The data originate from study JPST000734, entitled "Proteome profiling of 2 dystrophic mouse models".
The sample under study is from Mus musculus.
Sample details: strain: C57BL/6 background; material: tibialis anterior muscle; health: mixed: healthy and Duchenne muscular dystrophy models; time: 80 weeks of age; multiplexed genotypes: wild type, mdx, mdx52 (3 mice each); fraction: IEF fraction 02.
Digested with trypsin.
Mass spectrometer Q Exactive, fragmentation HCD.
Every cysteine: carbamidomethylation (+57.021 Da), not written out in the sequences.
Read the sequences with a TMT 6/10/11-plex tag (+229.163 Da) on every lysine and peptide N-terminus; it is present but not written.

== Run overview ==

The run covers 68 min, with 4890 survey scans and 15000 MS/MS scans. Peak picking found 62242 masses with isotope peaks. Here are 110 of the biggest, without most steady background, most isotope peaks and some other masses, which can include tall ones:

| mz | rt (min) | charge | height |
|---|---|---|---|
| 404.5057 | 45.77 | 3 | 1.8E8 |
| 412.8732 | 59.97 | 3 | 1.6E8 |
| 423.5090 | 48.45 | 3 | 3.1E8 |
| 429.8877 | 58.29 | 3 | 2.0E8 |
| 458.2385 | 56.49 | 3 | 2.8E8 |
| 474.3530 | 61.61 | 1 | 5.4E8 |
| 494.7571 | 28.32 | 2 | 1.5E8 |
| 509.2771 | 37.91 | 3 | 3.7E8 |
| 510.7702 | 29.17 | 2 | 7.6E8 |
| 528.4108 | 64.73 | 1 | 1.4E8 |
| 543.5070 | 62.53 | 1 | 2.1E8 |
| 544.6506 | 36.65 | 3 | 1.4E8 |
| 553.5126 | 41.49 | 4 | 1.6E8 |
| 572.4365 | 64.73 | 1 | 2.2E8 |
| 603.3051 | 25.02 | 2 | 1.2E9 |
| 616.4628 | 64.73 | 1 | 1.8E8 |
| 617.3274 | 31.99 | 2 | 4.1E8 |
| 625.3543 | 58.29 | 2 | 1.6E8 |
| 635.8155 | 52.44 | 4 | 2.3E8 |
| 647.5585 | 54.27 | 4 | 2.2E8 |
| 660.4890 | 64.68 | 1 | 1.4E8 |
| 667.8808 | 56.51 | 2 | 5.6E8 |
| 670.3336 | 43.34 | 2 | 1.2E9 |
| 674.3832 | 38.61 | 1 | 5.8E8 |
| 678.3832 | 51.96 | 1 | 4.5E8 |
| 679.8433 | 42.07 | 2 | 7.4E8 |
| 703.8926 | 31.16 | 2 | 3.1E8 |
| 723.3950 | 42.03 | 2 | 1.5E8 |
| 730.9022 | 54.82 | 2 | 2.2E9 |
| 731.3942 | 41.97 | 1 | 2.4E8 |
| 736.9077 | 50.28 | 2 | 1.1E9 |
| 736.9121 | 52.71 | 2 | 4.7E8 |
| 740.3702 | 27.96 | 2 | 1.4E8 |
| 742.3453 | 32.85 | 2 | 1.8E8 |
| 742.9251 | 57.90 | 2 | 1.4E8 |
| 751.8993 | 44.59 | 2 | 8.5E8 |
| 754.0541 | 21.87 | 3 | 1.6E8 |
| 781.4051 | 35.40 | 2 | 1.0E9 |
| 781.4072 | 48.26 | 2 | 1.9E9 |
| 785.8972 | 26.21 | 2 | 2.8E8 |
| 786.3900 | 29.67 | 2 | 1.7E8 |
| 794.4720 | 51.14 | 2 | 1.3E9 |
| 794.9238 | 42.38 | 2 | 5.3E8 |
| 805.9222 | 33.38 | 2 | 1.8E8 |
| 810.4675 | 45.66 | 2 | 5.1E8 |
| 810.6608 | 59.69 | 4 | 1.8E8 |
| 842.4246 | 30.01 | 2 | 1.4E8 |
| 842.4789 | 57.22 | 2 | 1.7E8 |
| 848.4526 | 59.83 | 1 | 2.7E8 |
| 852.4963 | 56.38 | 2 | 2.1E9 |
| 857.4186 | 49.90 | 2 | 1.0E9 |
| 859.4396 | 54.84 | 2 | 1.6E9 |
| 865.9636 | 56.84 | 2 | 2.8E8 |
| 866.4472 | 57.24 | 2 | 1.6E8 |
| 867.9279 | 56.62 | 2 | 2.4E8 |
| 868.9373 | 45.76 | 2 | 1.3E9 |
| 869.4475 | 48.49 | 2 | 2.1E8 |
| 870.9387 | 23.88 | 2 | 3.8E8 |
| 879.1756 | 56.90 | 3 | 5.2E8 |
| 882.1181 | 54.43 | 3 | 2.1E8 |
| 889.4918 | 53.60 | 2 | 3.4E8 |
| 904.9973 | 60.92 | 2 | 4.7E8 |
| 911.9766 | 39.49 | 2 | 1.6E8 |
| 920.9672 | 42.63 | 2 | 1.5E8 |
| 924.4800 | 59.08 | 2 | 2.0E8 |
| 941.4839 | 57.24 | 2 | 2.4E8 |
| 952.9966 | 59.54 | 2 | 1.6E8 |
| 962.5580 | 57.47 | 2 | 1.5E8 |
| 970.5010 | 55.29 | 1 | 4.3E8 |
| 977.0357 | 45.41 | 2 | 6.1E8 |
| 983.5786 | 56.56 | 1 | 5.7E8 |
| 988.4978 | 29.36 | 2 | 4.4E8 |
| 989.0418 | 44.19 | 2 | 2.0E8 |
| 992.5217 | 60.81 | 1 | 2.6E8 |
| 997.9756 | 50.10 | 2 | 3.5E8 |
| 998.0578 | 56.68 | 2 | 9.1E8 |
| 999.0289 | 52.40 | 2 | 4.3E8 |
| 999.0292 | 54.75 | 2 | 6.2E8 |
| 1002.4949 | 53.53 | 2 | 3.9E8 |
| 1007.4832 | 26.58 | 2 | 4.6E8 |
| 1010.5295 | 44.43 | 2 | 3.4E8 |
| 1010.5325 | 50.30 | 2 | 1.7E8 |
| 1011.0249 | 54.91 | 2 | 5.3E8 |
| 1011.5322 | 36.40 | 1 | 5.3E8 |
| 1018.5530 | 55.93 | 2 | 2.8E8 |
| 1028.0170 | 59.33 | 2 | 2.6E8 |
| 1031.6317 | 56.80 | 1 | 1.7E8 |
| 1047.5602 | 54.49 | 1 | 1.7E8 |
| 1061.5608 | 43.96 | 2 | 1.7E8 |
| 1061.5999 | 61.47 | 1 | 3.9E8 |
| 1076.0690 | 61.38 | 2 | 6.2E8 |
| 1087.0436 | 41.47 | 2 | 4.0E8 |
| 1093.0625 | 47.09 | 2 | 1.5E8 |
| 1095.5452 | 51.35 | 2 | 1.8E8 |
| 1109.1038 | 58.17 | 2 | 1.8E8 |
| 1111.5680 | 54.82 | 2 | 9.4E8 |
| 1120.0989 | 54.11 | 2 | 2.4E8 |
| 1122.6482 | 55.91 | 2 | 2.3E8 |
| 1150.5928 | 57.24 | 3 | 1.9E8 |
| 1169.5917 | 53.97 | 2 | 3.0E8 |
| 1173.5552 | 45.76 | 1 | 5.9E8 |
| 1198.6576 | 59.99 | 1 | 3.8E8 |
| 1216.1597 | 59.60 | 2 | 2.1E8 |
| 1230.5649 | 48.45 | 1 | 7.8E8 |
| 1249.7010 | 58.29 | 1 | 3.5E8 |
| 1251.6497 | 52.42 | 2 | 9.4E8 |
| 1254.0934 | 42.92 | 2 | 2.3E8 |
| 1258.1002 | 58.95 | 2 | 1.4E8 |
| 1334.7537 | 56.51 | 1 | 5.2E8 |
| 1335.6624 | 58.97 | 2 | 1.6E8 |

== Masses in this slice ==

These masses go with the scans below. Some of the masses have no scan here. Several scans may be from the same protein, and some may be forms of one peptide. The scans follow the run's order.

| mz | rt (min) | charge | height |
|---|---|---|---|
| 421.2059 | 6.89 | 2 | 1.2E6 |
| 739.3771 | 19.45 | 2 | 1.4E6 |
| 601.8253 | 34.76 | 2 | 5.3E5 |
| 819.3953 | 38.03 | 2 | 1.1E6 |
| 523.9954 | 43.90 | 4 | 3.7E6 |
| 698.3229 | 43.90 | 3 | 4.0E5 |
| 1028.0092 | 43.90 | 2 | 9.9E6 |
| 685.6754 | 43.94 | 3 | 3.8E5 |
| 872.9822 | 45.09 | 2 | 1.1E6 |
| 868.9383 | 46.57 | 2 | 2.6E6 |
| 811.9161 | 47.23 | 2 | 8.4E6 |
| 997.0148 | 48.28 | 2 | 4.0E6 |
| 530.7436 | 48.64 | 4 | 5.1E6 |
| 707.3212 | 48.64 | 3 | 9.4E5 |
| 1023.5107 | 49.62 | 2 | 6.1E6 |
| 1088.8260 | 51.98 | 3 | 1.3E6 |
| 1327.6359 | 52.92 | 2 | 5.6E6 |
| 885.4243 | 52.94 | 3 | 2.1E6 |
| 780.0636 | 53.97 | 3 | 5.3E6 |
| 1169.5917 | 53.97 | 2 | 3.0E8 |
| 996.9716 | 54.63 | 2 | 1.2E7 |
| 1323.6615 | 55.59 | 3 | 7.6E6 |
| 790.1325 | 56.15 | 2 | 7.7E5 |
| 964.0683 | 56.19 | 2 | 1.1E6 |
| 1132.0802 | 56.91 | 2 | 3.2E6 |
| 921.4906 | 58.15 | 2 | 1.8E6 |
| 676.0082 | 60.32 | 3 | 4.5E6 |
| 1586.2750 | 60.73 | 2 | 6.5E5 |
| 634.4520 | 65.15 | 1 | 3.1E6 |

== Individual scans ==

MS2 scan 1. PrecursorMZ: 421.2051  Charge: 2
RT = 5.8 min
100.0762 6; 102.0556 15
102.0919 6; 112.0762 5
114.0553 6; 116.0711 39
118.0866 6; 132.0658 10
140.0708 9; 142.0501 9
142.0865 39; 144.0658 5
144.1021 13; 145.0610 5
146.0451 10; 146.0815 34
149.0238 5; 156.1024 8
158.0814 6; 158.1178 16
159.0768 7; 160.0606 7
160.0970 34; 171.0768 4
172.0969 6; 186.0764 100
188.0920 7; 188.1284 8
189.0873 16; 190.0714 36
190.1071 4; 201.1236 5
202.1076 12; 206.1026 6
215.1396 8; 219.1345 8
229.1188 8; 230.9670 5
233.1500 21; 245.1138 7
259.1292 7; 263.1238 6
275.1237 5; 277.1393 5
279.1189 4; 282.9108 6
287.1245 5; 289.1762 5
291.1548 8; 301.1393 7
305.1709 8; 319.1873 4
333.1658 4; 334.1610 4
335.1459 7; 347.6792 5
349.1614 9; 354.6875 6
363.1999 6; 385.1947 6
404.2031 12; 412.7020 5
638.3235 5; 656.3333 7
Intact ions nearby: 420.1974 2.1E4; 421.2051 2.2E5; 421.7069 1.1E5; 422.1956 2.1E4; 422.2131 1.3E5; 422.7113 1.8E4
Putative peptide: no confident match

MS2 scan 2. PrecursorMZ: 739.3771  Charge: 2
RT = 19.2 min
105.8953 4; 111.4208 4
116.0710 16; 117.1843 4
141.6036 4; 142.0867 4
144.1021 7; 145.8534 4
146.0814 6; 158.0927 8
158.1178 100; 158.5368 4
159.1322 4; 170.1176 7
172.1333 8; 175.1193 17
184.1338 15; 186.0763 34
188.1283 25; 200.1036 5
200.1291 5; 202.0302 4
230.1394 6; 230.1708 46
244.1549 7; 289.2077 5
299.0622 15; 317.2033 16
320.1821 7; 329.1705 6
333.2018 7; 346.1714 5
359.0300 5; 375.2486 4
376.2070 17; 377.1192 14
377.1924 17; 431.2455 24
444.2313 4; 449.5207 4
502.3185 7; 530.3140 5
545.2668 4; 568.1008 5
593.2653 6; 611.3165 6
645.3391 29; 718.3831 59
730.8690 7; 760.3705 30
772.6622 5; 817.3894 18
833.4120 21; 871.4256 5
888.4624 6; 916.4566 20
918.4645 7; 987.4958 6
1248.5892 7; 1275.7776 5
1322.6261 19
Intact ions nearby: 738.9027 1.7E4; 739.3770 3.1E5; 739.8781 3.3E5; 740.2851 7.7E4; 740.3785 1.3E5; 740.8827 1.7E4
Putative peptide: SNVN[+0.9840]DGVAQSTR (confidence 99%)
Ion assignments: y7 at 718.3831 | tag ion at 230.1708 | b5 at 760.3705 | b4 at 645.3391 | b2 at 431.2455 | y8 at 833.4120 | b7 at 916.4566 | b6 at 817.3894 | y1 at 175.1193 | b1 at 317.2033 | y1-NH3 at 158.0927 | a3 at 502.3185 | parent-NH3++ at 730.8690 | b8 at 987.4958 | a7 at 888.4624 | a1 at 289.2077 | y3-NH3 at 346.1714 | b3 at 530.3140 | y5-NH3 at 545.2668

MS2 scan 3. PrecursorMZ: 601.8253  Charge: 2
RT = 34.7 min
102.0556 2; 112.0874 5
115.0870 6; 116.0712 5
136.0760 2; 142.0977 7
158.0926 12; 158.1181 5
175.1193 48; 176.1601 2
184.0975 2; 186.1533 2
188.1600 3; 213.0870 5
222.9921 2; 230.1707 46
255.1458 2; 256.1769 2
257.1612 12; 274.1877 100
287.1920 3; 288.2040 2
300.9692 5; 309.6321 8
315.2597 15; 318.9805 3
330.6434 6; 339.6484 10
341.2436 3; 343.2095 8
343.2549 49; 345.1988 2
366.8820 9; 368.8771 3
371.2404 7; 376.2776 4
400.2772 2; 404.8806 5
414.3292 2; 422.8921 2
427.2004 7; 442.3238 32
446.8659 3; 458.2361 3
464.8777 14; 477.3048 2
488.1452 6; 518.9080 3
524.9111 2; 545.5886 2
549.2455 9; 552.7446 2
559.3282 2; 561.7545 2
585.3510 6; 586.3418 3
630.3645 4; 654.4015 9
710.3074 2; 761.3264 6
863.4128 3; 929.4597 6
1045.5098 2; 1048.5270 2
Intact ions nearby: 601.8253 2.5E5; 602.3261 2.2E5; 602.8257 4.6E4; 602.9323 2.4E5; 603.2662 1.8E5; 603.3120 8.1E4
Putative peptide: LVPDCDVR (confidence 95%)
Ion assignments: y2 at 274.1877 | b1 at 343.2549 | y1 at 175.1193 | tag ion at 230.1707 | b2 at 442.3238 | a1 at 315.2597 | y1-NH3 at 158.0926 | y2-NH3 at 257.1612 | y4 at 549.2455 | b4 at 654.4015 | internal-PDCD at 488.1452 | y6 at 761.3264 | b6 at 929.4597 | imm R-NH3 at 112.0874 | internal-PD at 213.0870 | a2 at 414.3292 | y2-H2O at 256.1769

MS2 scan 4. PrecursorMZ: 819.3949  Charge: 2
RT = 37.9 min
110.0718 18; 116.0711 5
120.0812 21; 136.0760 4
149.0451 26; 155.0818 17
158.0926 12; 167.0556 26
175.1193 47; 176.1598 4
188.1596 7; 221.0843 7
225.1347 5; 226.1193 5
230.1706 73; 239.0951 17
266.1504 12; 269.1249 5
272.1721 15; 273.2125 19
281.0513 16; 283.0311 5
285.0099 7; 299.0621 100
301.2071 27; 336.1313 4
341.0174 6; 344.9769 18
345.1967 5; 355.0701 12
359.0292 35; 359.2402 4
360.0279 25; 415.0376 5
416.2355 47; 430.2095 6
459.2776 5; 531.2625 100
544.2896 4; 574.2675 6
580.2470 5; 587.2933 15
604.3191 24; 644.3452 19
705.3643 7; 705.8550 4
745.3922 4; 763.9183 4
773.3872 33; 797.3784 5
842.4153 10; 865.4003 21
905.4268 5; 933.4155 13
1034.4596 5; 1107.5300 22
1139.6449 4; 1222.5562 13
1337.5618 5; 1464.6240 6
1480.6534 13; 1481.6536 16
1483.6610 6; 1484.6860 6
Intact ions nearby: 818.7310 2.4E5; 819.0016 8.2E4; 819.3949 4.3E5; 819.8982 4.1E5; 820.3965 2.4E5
Putative peptide: ADDLECTPGFQR (confidence 99%)
Ion assignments: b3 at 531.2625 | tag ion at 230.1706 | y1 at 175.1193 | b2 at 416.2355 | b5 at 773.3872 | b1 at 301.2071 | y5 at 604.3191 | y9 at 1107.5300 | y7 at 865.4003 | imm F at 120.0812 | a1 at 273.2125 | b4 at 644.3452 | internal-PG at 155.0818 | y5-NH3 at 587.2933 | y10 at 1222.5562 | b6 at 933.4155 | y1-NH3 at 158.0926 | y6 at 705.3643 | internal-PGFQ at 430.2095 | b7 at 1034.4596 | a6 at 905.4268 | y11 at 1337.5618 | a5 at 745.3922

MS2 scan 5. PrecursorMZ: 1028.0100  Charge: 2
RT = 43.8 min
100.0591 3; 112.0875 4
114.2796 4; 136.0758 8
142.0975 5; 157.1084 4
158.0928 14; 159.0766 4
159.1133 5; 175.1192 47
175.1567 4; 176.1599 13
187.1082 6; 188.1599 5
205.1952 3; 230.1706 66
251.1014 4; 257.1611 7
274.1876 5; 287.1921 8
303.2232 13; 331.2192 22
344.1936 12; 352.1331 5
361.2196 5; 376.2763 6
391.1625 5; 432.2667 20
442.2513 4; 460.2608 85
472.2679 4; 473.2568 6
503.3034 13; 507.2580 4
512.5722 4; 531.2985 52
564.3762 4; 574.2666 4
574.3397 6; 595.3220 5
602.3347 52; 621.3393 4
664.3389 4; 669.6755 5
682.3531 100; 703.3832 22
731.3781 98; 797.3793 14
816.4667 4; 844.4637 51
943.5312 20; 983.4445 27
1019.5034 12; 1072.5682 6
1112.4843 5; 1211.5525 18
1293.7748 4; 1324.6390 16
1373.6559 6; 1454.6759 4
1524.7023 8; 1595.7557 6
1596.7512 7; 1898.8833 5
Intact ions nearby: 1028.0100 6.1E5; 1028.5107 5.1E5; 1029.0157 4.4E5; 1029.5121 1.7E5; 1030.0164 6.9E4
Putative peptide: TEAAEIVEGEDSAYSVR (confidence 99%)
Ion assignments: y6 at 682.3531 | b5 at 731.3781 | b2 at 460.2608 | tag ion at 230.1706 | b3 at 531.2985 | b4 at 602.3347 | b6 at 844.4637 | y1 at 175.1192 | y9 at 983.4445 | b1 at 331.2192 | a5 at 703.3832 | a2 at 432.2667 | b7 at 943.5312 | y11 at 1211.5525 | y12 at 1324.6390 | y7 at 797.3793 | y1-NH3 at 158.0928 | a3 at 503.3034 | a1 at 303.2232 | parent-NH3++ at 1019.5034 | y3-NH3 at 344.1936 | imm Y at 136.0758 | y15 M+1 at 1596.7512 | y2-NH3 at 257.1611 | b11 at 1373.6559 | a4 at 574.3397 | b8 at 1072.5682 | internal-SV at 187.1082 | y15 at 1595.7557 | y2 at 274.1876 | y5 at 595.3220 | y10 at 1112.4843 | internal-SV-CO at 159.1133 | y3 at 361.2196 | y6-H2O at 664.3389 | a6 at 816.4667 | internal-YS at 251.1014 | imm R-NH3 at 112.0875 | y4-NH3 at 507.2580 | internal-SA at 159.0766 | b2-H2O at 442.2513 | y1-H2O at 157.1084

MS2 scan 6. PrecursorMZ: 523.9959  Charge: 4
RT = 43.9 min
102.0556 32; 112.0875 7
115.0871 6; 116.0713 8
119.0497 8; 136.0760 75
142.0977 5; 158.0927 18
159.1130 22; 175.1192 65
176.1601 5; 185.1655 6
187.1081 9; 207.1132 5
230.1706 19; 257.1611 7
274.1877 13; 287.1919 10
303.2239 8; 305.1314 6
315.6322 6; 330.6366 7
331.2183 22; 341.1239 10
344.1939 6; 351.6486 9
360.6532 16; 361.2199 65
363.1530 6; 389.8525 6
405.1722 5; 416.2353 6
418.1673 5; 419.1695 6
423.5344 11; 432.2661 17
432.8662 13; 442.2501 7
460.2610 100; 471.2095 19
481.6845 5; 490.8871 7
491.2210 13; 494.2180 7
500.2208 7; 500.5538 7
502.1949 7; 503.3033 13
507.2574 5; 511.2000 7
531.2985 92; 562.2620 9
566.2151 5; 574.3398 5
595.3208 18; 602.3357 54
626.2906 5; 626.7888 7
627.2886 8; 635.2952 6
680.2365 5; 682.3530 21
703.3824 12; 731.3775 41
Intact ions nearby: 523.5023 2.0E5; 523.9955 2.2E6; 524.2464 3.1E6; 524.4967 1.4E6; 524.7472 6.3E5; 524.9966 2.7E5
Against scan 5, the neutral mass is about 37.95 Da heavier. The peaks in common include that scan's b3, b4, b5, y1, y2, y3, y5 and y6.
Putative peptide: TEAAEIVEGEDSAYSVR, carrying a calcium ion in place of two protons (+37.947 Da) at an undetermined site (confidence 90%)
Ion assignments: b2 at 460.2610 | b3 at 531.2985 | imm Y at 136.0760 | y1 at 175.1192 | y3 at 361.2199 | b4 at 602.3357 | b5 at 731.3775 | imm E at 102.0556 | b1 at 331.2183 | internal-SV-CO at 159.1130 | y6 at 682.3530 | tag ion at 230.1706 | y1-NH3 at 158.0927 | y5 at 595.3208 | a2 at 432.2661 | y2 at 274.1877 | a3 at 503.3033 | a5 at 703.3824 | internal-SV at 187.1081 | a1 at 303.2239 | imm R-NH3 at 112.0875 | y9++ at 511.2000 | b2-H2O at 442.2501 | y2-NH3 at 257.1611 | y9-H2O++ at 502.1949 | y3-NH3 at 344.1939 | a4 at 574.3398 | y7++ at 418.1673 | y4-NH3 at 507.2574

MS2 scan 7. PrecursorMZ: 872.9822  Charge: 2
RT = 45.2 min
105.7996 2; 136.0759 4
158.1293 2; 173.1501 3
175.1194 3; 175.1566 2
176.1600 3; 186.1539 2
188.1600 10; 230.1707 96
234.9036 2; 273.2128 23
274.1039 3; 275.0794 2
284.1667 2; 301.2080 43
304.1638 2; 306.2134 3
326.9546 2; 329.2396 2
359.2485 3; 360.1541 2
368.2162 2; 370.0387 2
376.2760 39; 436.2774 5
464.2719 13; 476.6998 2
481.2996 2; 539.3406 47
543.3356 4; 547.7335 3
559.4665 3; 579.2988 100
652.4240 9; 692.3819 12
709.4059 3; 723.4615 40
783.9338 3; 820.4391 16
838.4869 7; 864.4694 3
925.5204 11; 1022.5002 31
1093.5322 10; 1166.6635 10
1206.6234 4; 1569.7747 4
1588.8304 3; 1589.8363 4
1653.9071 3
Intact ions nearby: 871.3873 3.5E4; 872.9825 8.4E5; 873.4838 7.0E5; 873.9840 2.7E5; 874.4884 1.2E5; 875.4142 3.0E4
Putative peptide: AYDLQSDAIYK (confidence 99%)
Ion assignments: b3 at 579.2988 | tag ion at 230.1707 | y2 at 539.3406 | b1 at 301.2080 | y4 at 723.4615 | y1 at 376.2760 | b7 at 1022.5002 | a1 at 273.2128 | b5 at 820.4391 | b2 at 464.2719 | b4 at 692.3819 | y6 at 925.5204 | y8 at 1166.6635 | b8 at 1093.5322 | y3 at 652.4240 | y5 at 838.4869 | a2 at 436.2774 | imm Y at 136.0759 | b9 at 1206.6234 | y1-NH3 at 359.2485 | internal-SDA at 274.1039 | parent-NH3++ at 864.4694

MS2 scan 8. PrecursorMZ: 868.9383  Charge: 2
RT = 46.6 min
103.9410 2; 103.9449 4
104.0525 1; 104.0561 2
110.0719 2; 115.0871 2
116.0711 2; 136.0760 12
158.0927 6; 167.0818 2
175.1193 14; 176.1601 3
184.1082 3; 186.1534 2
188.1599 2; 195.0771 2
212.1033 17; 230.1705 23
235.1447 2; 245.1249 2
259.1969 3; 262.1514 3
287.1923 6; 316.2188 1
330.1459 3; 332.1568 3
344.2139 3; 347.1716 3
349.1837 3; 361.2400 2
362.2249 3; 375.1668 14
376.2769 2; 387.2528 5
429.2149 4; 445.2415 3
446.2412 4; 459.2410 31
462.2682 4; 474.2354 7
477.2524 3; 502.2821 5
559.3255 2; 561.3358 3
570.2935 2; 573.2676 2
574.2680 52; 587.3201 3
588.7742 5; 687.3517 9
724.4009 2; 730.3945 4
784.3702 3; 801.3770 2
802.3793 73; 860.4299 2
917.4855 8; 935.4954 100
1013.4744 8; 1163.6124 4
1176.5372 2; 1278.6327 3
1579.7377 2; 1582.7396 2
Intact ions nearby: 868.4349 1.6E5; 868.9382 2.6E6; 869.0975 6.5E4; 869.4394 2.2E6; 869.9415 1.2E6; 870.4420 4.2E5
Putative peptide: GGDDLDPNYVLSSR (confidence 99%)
Ion assignments: y8 at 935.4954 | b6 at 802.3793 | b4 at 574.2680 | b3 at 459.2410 | tag ion at 230.1705 | internal-PN at 212.1033 | internal-PNY at 375.1668 | y1 at 175.1193 | imm Y at 136.0760 | b5 at 687.3517 | b8 at 1013.4744 | y8-H2O at 917.4855 | internal-PNYV at 474.2354 | b1 at 287.1923 | y1-NH3 at 158.0927 | y4 at 462.2682 | y10 at 1163.6124 | y3 at 349.1837 | b2 at 344.2139 | y2 at 262.1514 | b6-H2O at 784.3702 | y4-NH3 at 445.2415 | a1 at 259.1969 | internal-PN-CO at 184.1082 | y3-NH3 at 332.1568 | internal-PNYVL at 587.3201 | y5 at 561.3358 | y11 at 1278.6327 | y2-NH3 at 245.1249 | y6 at 724.4009 | parent-NH3++ at 860.4299 | b9 at 1176.5372 | a2 at 316.2188

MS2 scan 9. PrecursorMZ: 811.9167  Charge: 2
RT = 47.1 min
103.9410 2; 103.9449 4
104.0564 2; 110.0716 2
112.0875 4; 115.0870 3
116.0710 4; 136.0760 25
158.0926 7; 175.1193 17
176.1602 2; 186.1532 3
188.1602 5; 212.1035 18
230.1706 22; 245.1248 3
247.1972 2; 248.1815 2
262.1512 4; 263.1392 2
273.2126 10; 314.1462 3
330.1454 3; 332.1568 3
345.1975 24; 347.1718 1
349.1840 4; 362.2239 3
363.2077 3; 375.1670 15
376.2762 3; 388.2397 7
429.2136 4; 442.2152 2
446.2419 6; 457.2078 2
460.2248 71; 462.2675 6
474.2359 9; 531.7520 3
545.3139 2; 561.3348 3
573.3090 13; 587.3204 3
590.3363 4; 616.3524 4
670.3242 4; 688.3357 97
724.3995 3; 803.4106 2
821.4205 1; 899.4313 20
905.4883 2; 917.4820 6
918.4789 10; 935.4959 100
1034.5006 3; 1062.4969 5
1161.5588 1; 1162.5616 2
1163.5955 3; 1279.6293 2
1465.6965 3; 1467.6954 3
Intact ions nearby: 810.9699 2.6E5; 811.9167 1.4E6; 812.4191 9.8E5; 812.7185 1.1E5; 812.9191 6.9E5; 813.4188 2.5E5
Relative to scan 8, this peptide measures about 114.04 Da lighter. Shared peaks include scan 8's y1, y2, y3, y4, y5, y6 and y8. Moved by the same mass: that scan's b3 to 345.1975 (b1 here), b4 to 460.2248 (b2 here), b5 to 573.3090 (b3 here), b6 to 688.3357 (b4 here), b8 to 899.4313 (b6 here).
Putative peptide: DDLDPNYVLSSR (confidence 99%)
Ion assignments: y8 at 935.4959 | b4 at 688.3357 | b2 at 460.2248 | imm Y at 136.0760 | b1 at 345.1975 | tag ion at 230.1706 | b6 at 899.4313 | internal-PN at 212.1035 | y1 at 175.1193 | internal-PNY at 375.1670 | b3 at 573.3090 | internal-PNYV at 474.2359 | y1-NH3 at 158.0926 | y8-H2O at 917.4820 | y4 at 462.2675 | b7 at 1062.4969 | y3 at 349.1840 | imm R-NH3 at 112.0875 | b4-H2O at 670.3242 | y2 at 262.1512 | y2-NH3 at 245.1248 | internal-PNYVL at 587.3204 | y5 at 561.3348 | a7 at 1034.5006 | y6 at 724.3995 | y3-NH3 at 332.1568 | a3 at 545.3139 | internal-YV at 263.1392 | b2-H2O at 442.2152 | b8 at 1161.5588 | y7-NH3 at 821.4205

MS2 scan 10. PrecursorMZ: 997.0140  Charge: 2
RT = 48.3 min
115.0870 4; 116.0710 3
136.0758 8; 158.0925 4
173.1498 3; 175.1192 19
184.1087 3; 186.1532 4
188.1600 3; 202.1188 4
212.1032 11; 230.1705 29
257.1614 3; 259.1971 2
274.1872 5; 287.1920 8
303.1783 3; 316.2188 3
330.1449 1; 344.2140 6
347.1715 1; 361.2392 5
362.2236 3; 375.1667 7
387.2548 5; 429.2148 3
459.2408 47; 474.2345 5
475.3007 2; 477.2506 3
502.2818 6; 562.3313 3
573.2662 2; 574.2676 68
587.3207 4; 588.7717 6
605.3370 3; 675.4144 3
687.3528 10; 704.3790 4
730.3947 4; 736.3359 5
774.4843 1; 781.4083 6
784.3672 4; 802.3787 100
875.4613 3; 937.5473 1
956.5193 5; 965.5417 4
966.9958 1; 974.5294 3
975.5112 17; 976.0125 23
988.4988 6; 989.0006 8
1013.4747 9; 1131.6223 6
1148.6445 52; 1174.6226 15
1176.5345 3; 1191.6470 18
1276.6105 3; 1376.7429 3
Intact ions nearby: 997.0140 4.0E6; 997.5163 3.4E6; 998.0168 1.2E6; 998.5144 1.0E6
Compared with scan 8, this peptide measures about 256.15 Da heavier. The peaks in common include that scan's b2, b3, b4, b5, b6, b8, b9 and y1. Moved by the same mass: that scan's y3 to 605.3370 (y5 here), y8 to 1191.6470 (y10 here).
Putative peptide: GGDDLDPNYVLSSR[+0.9840]VR (confidence 90%)
Ion assignments: b6 at 802.3787 | b4 at 574.2676 | b3 at 459.2408 | tag ion at 230.1705 | y1 at 175.1192 | y10 at 1191.6470 | y10-NH3 at 1174.6226 | internal-PN at 212.1032 | b5 at 687.3528 | b8 at 1013.4747 | parent-NH3++ M+1 at 989.0006 | imm Y at 136.0758 | b1 at 287.1920 | internal-PNY at 375.1667 | parent-NH3++ at 988.4988 | b2 at 344.2140 | y2 at 274.1872 | internal-PNYV at 474.2345 | b6-H2O at 784.3672 | y5-H2O at 587.3207 | y1-NH3 at 158.0925 | y2-NH3 at 257.1614 | b9 at 1176.5345 | y5 at 605.3370 | a2 at 316.2188 | internal-PN-CO at 184.1087 | a1 at 259.1971

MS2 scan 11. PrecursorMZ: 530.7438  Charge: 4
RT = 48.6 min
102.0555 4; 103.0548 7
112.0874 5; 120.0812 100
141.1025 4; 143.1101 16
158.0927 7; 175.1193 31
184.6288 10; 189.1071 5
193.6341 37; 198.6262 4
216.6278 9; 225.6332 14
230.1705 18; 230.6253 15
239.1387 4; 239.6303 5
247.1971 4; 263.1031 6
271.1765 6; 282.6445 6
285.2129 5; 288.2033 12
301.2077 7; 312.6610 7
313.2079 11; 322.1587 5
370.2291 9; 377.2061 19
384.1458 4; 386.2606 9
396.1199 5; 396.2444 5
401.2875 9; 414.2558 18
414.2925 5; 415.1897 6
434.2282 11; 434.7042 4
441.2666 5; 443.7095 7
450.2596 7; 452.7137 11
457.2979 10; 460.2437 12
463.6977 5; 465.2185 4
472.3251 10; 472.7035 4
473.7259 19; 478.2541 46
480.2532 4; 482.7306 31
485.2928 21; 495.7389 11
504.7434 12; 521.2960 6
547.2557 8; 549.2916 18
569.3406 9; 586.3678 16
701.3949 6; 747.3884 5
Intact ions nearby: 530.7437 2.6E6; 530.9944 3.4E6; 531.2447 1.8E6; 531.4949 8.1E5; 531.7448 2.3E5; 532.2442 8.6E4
Putative peptide: M[+15.9949]TAFDADDPATDNALLR, carrying a calcium ion in place of two protons (+37.947 Da) at an undetermined site (confidence 90%)
Ion assignments: imm F at 120.0812 | b2 at 478.2541 | y1 at 175.1193 | b3-CH4SO at 485.2928 | b1 at 377.2061 | b3 at 549.2916 | b2-CH4SO at 414.2558 | tag ion at 230.1705 | y5 at 586.3678 | y9++ at 504.7434 | b2-H2O at 460.2437 | y2 at 288.2033 | y9-H2O++ at 495.7389 | y4 at 472.3251 | y3 at 401.2875 | y5-NH3 at 569.3406 | a2 at 450.2596 | y1-NH3 at 158.0927 | internal-FD at 263.1031 | y2-NH3 at 271.1765 | a3 at 521.2960 | b5-CH4SO at 747.3884 | imm R-NH3 at 112.0874

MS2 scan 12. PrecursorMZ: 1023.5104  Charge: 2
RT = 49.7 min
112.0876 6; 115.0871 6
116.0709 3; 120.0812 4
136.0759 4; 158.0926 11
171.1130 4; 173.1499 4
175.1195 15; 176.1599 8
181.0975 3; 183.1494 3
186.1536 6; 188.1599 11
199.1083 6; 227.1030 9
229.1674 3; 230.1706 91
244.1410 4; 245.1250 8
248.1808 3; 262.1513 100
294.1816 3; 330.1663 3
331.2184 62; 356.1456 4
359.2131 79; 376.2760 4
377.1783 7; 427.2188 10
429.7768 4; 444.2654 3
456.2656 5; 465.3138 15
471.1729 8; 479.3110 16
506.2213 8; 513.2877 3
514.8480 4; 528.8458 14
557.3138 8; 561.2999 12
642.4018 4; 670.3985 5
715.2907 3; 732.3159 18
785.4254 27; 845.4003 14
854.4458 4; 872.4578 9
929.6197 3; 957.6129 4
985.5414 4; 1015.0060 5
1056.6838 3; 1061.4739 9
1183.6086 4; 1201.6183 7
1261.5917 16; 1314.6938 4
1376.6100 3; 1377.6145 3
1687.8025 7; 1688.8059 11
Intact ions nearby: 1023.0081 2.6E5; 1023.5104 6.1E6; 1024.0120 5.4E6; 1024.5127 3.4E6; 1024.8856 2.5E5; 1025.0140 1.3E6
Putative peptide: EPTLDSISELPEEDSR (confidence 99%)
Ion assignments: y2 at 262.1513 | tag ion at 230.1706 | b1 at 359.2131 | a1 at 331.2184 | b5 at 785.4254 | y6 at 732.3159 | y11 at 1261.5917 | y1 at 175.1195 | y7 at 845.4003 | y15 M+1 at 1688.8059 | y1-NH3 at 158.0926 | internal-PTLD at 427.2188 | b6 at 872.4578 | internal-PE at 227.1030 | y9 at 1061.4739 | y4 at 506.2213 | b3 at 557.3138 | internal-PEED at 471.1729 | y2-NH3 at 245.1250 | y15 at 1687.8025 | b9 at 1201.6183 | y3 at 377.1783 | internal-PT at 199.1083 | imm R-NH3 at 112.0876 | b4 at 670.3985 | b2 at 456.2656 | b6-H2O at 854.4458 | internal-PEE at 356.1456 | b9-H2O at 1183.6086 | b10 at 1314.6938 | b7 at 985.5414 | internal-PT-CO at 171.1130 | y2-H2O at 244.1410 | a4 at 642.4018 | y12 M+1 at 1377.6145 | y6-NH3 at 715.2907 | y12 at 1376.6100 | internal-PT-H2O at 181.0975 | internal-TLD at 330.1663

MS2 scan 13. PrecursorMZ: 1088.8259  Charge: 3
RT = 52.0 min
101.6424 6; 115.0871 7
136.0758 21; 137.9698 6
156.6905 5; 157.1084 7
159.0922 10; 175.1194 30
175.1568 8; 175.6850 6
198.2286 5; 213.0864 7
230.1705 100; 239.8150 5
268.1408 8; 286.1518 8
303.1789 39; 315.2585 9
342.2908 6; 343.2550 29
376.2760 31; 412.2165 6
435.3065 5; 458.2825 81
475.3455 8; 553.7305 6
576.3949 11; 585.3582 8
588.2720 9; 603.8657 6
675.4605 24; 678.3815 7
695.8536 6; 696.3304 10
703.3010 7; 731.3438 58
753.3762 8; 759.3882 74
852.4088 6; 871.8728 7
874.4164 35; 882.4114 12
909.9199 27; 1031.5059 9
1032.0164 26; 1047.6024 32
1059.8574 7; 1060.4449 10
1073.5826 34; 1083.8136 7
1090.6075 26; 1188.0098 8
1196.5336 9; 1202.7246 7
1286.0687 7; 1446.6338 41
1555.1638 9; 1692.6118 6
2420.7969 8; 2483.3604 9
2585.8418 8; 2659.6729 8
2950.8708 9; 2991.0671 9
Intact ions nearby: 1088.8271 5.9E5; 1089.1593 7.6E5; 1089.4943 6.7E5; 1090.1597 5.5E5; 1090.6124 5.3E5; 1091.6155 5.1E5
Putative peptide: LDWDDRTTNDLEDSYGQEWTYEQR (confidence 99%)
Ion assignments: tag ion at 230.1705 | b2 at 458.2825 | b4 at 759.3882 | b10++ at 731.3438 | y11 at 1446.6338 | y2 at 303.1789 | b5 at 874.4164 | y1 at 175.1194 | b1 at 343.2550 | b13++ at 909.9199 | imm Y at 136.0758 | y6 at 882.4114 | y5 at 696.3304 | imm W at 159.0922 | a1 at 315.2585 | y9 at 1196.5336 | y2-NH3 at 286.1518 | y1-H2O at 157.1084 | b12++ at 852.4088

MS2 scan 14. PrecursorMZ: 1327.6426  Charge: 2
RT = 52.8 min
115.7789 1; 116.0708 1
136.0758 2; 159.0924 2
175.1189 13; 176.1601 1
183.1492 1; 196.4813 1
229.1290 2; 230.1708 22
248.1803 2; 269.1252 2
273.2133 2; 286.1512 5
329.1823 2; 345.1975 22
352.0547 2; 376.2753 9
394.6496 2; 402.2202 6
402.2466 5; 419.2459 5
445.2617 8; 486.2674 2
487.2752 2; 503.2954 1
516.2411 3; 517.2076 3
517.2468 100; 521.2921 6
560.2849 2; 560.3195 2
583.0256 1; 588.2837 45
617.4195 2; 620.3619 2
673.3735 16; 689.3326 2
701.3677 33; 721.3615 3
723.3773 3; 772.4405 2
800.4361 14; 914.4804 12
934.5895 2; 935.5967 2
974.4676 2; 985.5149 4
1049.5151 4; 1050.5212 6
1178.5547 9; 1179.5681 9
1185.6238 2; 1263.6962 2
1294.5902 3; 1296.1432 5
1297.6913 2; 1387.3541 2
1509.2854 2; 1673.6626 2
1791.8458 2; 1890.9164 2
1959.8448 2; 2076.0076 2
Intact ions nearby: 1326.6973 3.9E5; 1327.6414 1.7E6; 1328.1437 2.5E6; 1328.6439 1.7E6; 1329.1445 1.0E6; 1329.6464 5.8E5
Putative peptide: DGDAIVNAQAIDEGWM[+15.9949]YGTVQR (confidence 98%)
Ion assignments: b3 at 517.2468 | b4 at 588.2837 | b5 at 701.3677 | tag ion at 230.1708 | b1 at 345.1975 | a5 at 673.3735 | b6 at 800.4361 | y1 at 175.1189 | b7 at 914.4804 | y10-CH4SO M+1 at 1179.5681 | y10-CH4SO at 1178.5547 | b2 at 402.2202 | y3 at 402.2466 | y2-NH3 at 286.1512 | b8 at 985.5149 | y9-CH4SO at 1049.5151 | y6 at 723.3773 | a4 at 560.2849 | a6 at 772.4405 | y5 at 560.3195 | b11 at 1297.6913 | internal-TVQ at 329.1823 | imm Y at 136.0758 | y4-NH3 at 486.2674 | imm W at 159.0924 | y4 at 503.2954

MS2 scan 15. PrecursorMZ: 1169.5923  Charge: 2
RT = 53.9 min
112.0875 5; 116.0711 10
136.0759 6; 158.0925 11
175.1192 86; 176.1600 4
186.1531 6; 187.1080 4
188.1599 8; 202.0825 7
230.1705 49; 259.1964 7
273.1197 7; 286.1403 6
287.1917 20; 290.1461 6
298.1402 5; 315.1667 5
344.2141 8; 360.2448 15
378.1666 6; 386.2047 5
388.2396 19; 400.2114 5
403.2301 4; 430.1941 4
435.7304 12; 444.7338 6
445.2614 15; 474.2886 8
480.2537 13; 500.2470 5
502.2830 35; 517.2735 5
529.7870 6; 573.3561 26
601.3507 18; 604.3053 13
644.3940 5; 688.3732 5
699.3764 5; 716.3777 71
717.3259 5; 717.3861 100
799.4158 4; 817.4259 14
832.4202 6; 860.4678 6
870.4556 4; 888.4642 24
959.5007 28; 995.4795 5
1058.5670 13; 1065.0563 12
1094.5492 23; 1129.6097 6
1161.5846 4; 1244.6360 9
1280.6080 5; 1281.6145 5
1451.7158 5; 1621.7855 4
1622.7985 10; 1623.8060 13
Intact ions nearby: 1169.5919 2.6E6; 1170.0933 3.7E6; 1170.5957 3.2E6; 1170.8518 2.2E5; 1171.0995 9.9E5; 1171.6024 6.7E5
Putative peptide: GTGGVDTAAVADVYDISNIDR (confidence 99%)
Ion assignments: y6 at 717.3861 | y1 at 175.1192 | b6 at 716.3777 | tag ion at 230.1705 | b4 at 502.2830 | b9 at 959.5007 | a5 at 573.3561 | b8 at 888.4642 | y9 at 1094.5492 | b1 at 287.1917 | b2 at 388.2396 | b5 at 601.3507 | a2 at 360.2448 | b3 at 445.2614 | b7 at 817.4259 | b10 at 1058.5670 | y5 at 604.3053 | y15 M+1 at 1623.8060 | y1-NH3 at 158.0925 | y15 at 1622.7985 | b12 at 1244.6360 | a4 at 474.2886 | internal-SN at 202.0825 | a1 at 259.1964 | y2-NH3 at 273.1197 | y2 at 290.1461 | internal-DVY at 378.1666 | internal-VAD at 286.1403 | imm Y at 136.0759 | y7 at 832.4202 | b11 at 1129.6097 | a8 at 860.4678 | internal-ISN at 315.1667 | y11 M+1 at 1281.6145 | y11 at 1280.6080 | y4-NH3 at 500.2470 | y6-H2O at 699.3764 | y4 at 517.2735 | imm R-NH3 at 112.0875 | y8 at 995.4795 | y3-NH3 at 386.2047 | b7-H2O at 799.4158 | y3 at 403.2301 | b15 at 1621.7855 | b8-H2O at 870.4556 | internal-DISN at 430.1941

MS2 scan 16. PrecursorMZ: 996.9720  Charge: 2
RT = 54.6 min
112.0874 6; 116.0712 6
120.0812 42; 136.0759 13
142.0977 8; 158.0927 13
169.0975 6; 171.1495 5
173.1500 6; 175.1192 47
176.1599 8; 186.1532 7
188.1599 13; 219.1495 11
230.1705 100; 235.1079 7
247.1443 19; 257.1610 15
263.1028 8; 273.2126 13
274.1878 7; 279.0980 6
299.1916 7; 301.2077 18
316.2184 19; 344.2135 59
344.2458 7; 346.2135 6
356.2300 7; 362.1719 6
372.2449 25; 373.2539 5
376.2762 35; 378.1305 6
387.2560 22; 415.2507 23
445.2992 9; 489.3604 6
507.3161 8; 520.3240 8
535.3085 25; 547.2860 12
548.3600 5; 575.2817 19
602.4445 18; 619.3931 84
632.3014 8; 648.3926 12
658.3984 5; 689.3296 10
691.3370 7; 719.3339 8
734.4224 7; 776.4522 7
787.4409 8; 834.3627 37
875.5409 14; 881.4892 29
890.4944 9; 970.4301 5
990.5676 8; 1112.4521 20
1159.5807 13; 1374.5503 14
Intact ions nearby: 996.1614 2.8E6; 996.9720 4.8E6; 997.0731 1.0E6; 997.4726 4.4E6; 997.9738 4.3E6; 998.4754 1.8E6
Putative peptide: NACGSDYDFDVFVVR (confidence 99%)
Ion assignments: tag ion at 230.1705 | y5 at 619.3931 | b1 at 344.2135 | y1 at 175.1192 | imm F at 120.0812 | b6 at 834.3627 | y7 at 881.4892 | b2 at 415.2507 | a2 at 387.2560 | b8 at 1112.4521 | internal-VF at 247.1443 | a1 at 316.2184 | b3 at 575.2817 | y2-NH3 at 257.1610 | b10 at 1374.5503 | y1-NH3 at 158.0927 | imm Y at 136.0759 | y9 at 1159.5807 | a3 at 547.2860 | internal-VF-CO at 219.1495 | b5 at 719.3339 | internal-DF at 263.1028 | b4 at 632.3014 | y4 at 520.3240 | internal-DF-CO at 235.1079 | y3-NH3 at 356.2300 | y2 at 274.1878 | a5 at 691.3370 | y6 at 734.4224 | internal-FDV at 362.1719 | imm R-NH3 at 112.0874 | internal-VFV at 346.2135 | internal-DY at 279.0980 | internal-DFD at 378.1305 | y3 at 373.2539

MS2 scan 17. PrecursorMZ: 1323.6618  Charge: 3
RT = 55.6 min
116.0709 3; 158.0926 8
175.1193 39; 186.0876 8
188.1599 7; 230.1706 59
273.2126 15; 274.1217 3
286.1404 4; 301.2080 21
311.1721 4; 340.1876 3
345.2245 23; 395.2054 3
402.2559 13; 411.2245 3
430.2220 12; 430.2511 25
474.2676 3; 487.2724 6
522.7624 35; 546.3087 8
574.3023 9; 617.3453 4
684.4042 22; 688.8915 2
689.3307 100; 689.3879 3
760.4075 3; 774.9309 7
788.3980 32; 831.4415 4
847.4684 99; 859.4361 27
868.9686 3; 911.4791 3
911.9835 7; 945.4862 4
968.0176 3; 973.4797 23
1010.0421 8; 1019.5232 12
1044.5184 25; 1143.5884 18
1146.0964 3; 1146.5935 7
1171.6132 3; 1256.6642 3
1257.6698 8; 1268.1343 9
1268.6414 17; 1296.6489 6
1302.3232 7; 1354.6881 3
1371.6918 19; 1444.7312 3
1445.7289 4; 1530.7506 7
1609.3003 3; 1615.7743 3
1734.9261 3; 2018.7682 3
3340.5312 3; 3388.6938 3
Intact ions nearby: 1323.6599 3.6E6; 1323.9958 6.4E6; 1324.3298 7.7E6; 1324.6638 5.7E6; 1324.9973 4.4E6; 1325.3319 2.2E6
Putative peptide: AEGSDVANAVLDGADCIM[+15.9949]LSGETAKGDYPLEAVR (confidence 99%)
Ion assignments: b5 at 689.3307 | y7 at 847.4684 | tag ion at 230.1706 | y1 at 175.1193 | b6 at 788.3980 | b7 at 859.4361 | b2 at 430.2511 | b9 at 1044.5184 | b8 at 973.4797 | y3 at 345.2245 | y6 at 684.4042 | b1 at 301.2080 | b12 at 1371.6918 | b10 at 1143.5884 | a1 at 273.2126 | a2 at 402.2559 | y9 at 1019.5232 | b4 at 574.3023 | a4 at 546.3087 | internal-AN at 186.0876 | y1-NH3 at 158.0926 | parent-CH4SO+++ at 1302.3232 | y12++ at 774.9309 | y15++ M+1 at 911.9835 | b3 at 487.2724 | a8 at 945.4862 | a7 at 831.4415 | internal-DVA at 286.1404 | y10++ M+1 at 689.3879 | internal-CI at 274.1217 | y15++ at 911.4791 | y16++ at 968.0176 | internal-PLE at 340.1876 | internal-PLEA at 411.2245 | y4 at 474.2676 | b11 at 1256.6642 | y14 at 1734.9261 | a6 at 760.4075 | y10++ at 688.8915

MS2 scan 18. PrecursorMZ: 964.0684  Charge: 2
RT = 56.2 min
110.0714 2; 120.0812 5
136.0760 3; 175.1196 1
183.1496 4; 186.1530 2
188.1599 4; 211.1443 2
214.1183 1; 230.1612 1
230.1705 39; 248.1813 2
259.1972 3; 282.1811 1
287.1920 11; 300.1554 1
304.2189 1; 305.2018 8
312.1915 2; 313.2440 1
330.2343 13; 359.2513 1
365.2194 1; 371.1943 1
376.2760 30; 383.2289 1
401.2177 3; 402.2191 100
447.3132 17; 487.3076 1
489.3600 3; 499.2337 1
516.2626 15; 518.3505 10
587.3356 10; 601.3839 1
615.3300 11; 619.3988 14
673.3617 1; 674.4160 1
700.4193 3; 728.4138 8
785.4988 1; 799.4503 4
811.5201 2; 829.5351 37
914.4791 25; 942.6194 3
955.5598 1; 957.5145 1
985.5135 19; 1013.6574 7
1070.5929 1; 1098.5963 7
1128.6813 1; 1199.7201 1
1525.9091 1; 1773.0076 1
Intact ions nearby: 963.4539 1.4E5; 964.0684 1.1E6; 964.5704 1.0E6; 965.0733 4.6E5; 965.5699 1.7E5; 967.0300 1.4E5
Putative peptide: GN[+0.9840]NVLADAIPITAAK (confidence 99%)
Ion assignments: b2 at 402.2191 | tag ion at 230.1705 | y6 at 829.5351 | y1 at 376.2760 | b7 at 914.4791 | b8 at 985.5135 | y2 at 447.3132 | b3 at 516.2626 | y4 at 619.3988 | b4 at 615.3300 | b1 at 287.1920 | y3 at 518.3505 | a4 at 587.3356 | b5 at 728.4138 | y8 at 1013.6574 | b9 at 1098.5963 | b6 at 799.4503 | internal-IP-CO at 183.1496 | a1 at 259.1972 | y7 at 942.6194 | a5 at 700.4193 | internal-PIT at 312.1915 | y6-H2O at 811.5201 | internal-IP at 211.1443 | y10 at 1199.7201 | y9 at 1128.6813 | y4-H2O at 601.3839 | internal-AIP at 282.1811 | y13 at 1525.9091 | internal-LAD at 300.1554 | b3-NH3 at 499.2337 | internal-PITA at 383.2289 | parent-NH3++ at 955.5598 | internal-LADA at 371.1943 | y1-NH3 at 359.2513 | internal-NV at 214.1183 | a8 at 957.5145

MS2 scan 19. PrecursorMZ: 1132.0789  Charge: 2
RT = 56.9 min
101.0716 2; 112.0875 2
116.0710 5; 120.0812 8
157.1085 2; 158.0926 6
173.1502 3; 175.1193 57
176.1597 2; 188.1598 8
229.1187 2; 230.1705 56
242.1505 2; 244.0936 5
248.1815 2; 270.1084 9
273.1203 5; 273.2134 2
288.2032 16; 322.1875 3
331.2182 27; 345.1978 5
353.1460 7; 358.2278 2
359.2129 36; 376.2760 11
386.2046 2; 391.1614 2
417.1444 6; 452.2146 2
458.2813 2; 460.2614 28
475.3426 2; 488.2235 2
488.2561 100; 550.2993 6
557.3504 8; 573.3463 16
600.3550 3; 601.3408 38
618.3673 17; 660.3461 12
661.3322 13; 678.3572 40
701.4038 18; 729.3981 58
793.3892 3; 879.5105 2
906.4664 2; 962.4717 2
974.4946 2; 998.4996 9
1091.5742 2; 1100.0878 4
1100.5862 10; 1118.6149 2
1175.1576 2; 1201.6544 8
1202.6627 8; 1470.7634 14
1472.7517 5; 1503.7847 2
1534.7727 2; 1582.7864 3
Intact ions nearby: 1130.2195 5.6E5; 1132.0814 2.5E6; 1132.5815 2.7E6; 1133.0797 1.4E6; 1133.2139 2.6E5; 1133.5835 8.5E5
Putative peptide: EEIQPGDM[+15.9949]VIIDQFIDR (confidence 99%)
Ion assignments: b2 at 488.2561 | b4 at 729.3981 | y1 at 175.1193 | tag ion at 230.1705 | y5 at 678.3572 | b3 at 601.3408 | b1 at 359.2129 | a2 at 460.2614 | a1 at 331.2182 | a4 at 701.4038 | a3 at 573.3463 | b11 at 1470.7634 | y5-NH3 at 661.3322 | y5-H2O at 660.3461 | internal-PGD at 270.1084 | b7 at 998.4996 | y10-CH4SO M+1 at 1202.6627 | y10-CH4SO at 1201.6544 | imm F at 120.0812 | y1-NH3 at 158.0926 | y4 at 550.2993 | internal-PGDM[+15.9949] at 417.1444 | y2-NH3 at 273.1203 | internal-DQ at 244.0936 | y6 at 793.3892 | imm R-NH3 at 112.0875 | y1-H2O at 157.1085 | internal-DQF at 391.1614 | imm Q at 101.0716 | y3-NH3 at 386.2046 | y9 at 1118.6149 | y13 at 1534.7727 | internal-IQ at 242.1505 | y7 at 906.4664 | internal-ID at 229.1187

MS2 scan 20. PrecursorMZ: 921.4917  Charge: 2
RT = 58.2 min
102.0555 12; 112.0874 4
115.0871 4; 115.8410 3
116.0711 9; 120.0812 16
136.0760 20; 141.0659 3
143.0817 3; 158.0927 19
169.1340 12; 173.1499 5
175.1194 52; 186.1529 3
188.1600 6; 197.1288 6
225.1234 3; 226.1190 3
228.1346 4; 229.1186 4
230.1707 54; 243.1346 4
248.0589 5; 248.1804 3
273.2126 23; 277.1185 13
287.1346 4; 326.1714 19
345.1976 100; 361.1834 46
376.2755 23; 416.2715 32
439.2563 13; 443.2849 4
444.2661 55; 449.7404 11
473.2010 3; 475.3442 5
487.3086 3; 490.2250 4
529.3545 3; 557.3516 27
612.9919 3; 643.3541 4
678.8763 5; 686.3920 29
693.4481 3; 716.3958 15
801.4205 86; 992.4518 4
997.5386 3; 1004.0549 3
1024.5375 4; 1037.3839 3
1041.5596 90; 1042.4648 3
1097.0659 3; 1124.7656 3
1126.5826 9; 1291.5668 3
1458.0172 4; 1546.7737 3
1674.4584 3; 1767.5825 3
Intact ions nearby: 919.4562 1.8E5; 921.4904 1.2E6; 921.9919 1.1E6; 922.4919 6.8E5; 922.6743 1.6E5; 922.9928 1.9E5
Putative peptide: DVLEDPVELIEGER (confidence 99%)
Ion assignments: b1 at 345.1976 | y9 at 1041.5596 | b5 at 801.4205 | b2 at 444.2661 | tag ion at 230.1707 | y1 at 175.1194 | y3 at 361.1834 | a2 at 416.2715 | b4 at 686.3920 | b3 at 557.3516 | internal-PVE at 326.1714 | y1-NH3 at 158.0927 | y6 at 716.3958 | internal-PVEL at 439.2563 | internal-PV-CO at 169.1340 | imm E at 102.0555 | b8 at 1126.5826 | internal-PV at 197.1288 | internal-LE at 243.1346 | y4 at 490.2250 | y2-NH3 at 287.1346 | internal-VE at 229.1186 | imm R-NH3 at 112.0874 | y9-NH3 at 1024.5375 | y4-NH3 at 473.2010 | internal-LE-H2O at 225.1234 | b7 at 997.5386 | a3 at 529.3545

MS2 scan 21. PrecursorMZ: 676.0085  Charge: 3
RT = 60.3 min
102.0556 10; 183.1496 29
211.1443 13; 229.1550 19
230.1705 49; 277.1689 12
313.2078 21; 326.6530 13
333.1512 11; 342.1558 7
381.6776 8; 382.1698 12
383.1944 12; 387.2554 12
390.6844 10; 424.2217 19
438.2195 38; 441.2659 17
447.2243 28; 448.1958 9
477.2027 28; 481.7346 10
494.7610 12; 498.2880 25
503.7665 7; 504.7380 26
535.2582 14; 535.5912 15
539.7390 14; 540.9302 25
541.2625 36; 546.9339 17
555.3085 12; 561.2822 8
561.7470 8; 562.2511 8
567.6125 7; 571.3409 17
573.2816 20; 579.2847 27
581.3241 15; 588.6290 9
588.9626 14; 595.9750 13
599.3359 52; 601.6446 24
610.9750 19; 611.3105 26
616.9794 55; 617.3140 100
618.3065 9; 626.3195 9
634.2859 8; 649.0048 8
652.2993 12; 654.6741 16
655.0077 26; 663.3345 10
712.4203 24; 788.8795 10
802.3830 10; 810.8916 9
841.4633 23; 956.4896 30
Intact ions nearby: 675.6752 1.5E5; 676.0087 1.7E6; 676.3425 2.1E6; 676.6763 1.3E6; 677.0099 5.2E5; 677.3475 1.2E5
Putative peptide: not identified

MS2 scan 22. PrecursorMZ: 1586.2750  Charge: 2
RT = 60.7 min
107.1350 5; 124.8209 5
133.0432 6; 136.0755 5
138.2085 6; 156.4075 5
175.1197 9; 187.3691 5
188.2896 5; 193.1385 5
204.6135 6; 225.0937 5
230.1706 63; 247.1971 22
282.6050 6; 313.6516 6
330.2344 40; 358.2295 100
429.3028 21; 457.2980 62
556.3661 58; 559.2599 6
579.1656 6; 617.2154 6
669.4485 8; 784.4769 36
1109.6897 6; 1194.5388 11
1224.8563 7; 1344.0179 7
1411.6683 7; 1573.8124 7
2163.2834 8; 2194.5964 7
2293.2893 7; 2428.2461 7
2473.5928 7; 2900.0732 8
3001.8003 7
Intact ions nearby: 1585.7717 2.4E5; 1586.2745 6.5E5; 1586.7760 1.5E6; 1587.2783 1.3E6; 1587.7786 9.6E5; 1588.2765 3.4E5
Putative peptide: QVVIDGETCLLDILDTAGQEEYSAM[+15.9949]R (confidence 60%)
Ion assignments: b1 at 358.2295 | tag ion at 230.1706 | b2 at 457.2980 | b3 at 556.3661 | a1 at 330.2344 | b5 at 784.4769 | a2 at 429.3028 | y21++ at 1194.5388 | y1 at 175.1197 | b4 at 669.4485 | imm C(cam) at 133.0432 | imm Y at 136.0755

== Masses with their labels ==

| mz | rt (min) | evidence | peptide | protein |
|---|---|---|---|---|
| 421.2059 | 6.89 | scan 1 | unknown | - |
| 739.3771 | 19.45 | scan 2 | SNVN[+0.9840]DGVAQSTR | Tpi1 |
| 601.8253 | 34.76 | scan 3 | LVPDCDVR | Hk2 |
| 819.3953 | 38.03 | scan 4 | ADDLECTPGFQR | Cdh13 |
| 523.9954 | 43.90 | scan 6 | TEAAEIVEGEDSAYSVR plus a calcium ion in place of two protons (+37.947 Da), site not determined | Flnc |
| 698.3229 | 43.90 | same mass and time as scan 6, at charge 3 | TEAAEIVEGEDSAYSVR, carrying a calcium ion in place of two protons (+37.947 Da) at an undetermined site | Flnc |
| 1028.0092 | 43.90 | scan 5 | TEAAEIVEGEDSAYSVR | Flnc |
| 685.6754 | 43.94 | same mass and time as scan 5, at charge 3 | TEAAEIVEGEDSAYSVR | Flnc |
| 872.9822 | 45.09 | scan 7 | AYDLQSDAIYK | Neb |
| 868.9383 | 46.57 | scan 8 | GGDDLDPNYVLSSR | Ckm (or a close relative) |
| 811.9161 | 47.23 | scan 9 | DDLDPNYVLSSR | Ckm (or a close relative) |
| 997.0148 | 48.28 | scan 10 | GGDDLDPNYVLSSR[+0.9840]VR | Ckm (or a close relative) |
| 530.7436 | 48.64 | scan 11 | M[+15.9949]TAFDADDPATDNALLR and a calcium ion in place of two protons (+37.947 Da), position not fixed by the fragments | Cdh13 |
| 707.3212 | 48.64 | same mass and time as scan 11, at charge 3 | M[+15.9949]TAFDADDPATDNALLR with a calcium ion in place of two protons (+37.947 Da); the site is not settled | Cdh13 |
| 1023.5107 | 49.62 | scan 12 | EPTLDSISELPEEDSR | Obscn |
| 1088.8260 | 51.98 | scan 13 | LDWDDRTTNDLEDSYGQEWTYEQR | Atp1a2 |
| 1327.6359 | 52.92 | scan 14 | DGDAIVNAQAIDEGWM[+15.9949]YGTVQR | Neb |
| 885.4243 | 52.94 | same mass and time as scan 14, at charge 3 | DGDAIVNAQAIDEGWM[+15.9949]YGTVQR | Neb |
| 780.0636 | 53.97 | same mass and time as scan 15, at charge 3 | GTGGVDTAAVADVYDISNIDR | Ckmt2 |
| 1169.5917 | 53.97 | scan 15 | GTGGVDTAAVADVYDISNIDR | Ckmt2 |
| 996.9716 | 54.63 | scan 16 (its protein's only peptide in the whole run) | NACGSDYDFDVFVVR | Ndufv1 (rests on one peptide) |
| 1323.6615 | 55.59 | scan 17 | AEGSDVANAVLDGADCIM[+15.9949]LSGETAKGDYPLEAVR | Pkm |
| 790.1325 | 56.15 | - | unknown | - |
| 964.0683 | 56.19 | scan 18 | GN[+0.9840]NVLADAIPITAAK | Neb |
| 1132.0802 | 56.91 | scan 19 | EEIQPGDM[+15.9949]VIIDQFIDR | Mtap |
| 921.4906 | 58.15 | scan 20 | DVLEDPVELIEGER | Casq1 |
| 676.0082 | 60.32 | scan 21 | unknown | - |
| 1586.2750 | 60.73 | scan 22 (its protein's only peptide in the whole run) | QVVIDGETCLLDILDTAGQEEYSAM[+15.9949]R (uncertain) | Hras (or a close relative), if the peptide is right (rests on one peptide) |
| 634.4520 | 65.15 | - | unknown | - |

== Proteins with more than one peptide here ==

- Scans 4 and 11: 2 peptides of Cadherin-13 (Cdh13, Q9WTR5). These scans cover residues 22-33 and 267-283 of its 714 residues.
- Scans 7, 14 and 18: 3 peptides of Nebulin (Neb, A0A571BF58). These scans cover residues 1302-1316, 4585-4595 and 7487-7508 of its 7523 residues.
- Scans 8, 9 and 10: 3 peptides of Creatine kinase M-type (Ckm, P07310). These scans cover residues 117-132 of its 381 residues. Each could also come from a close relative.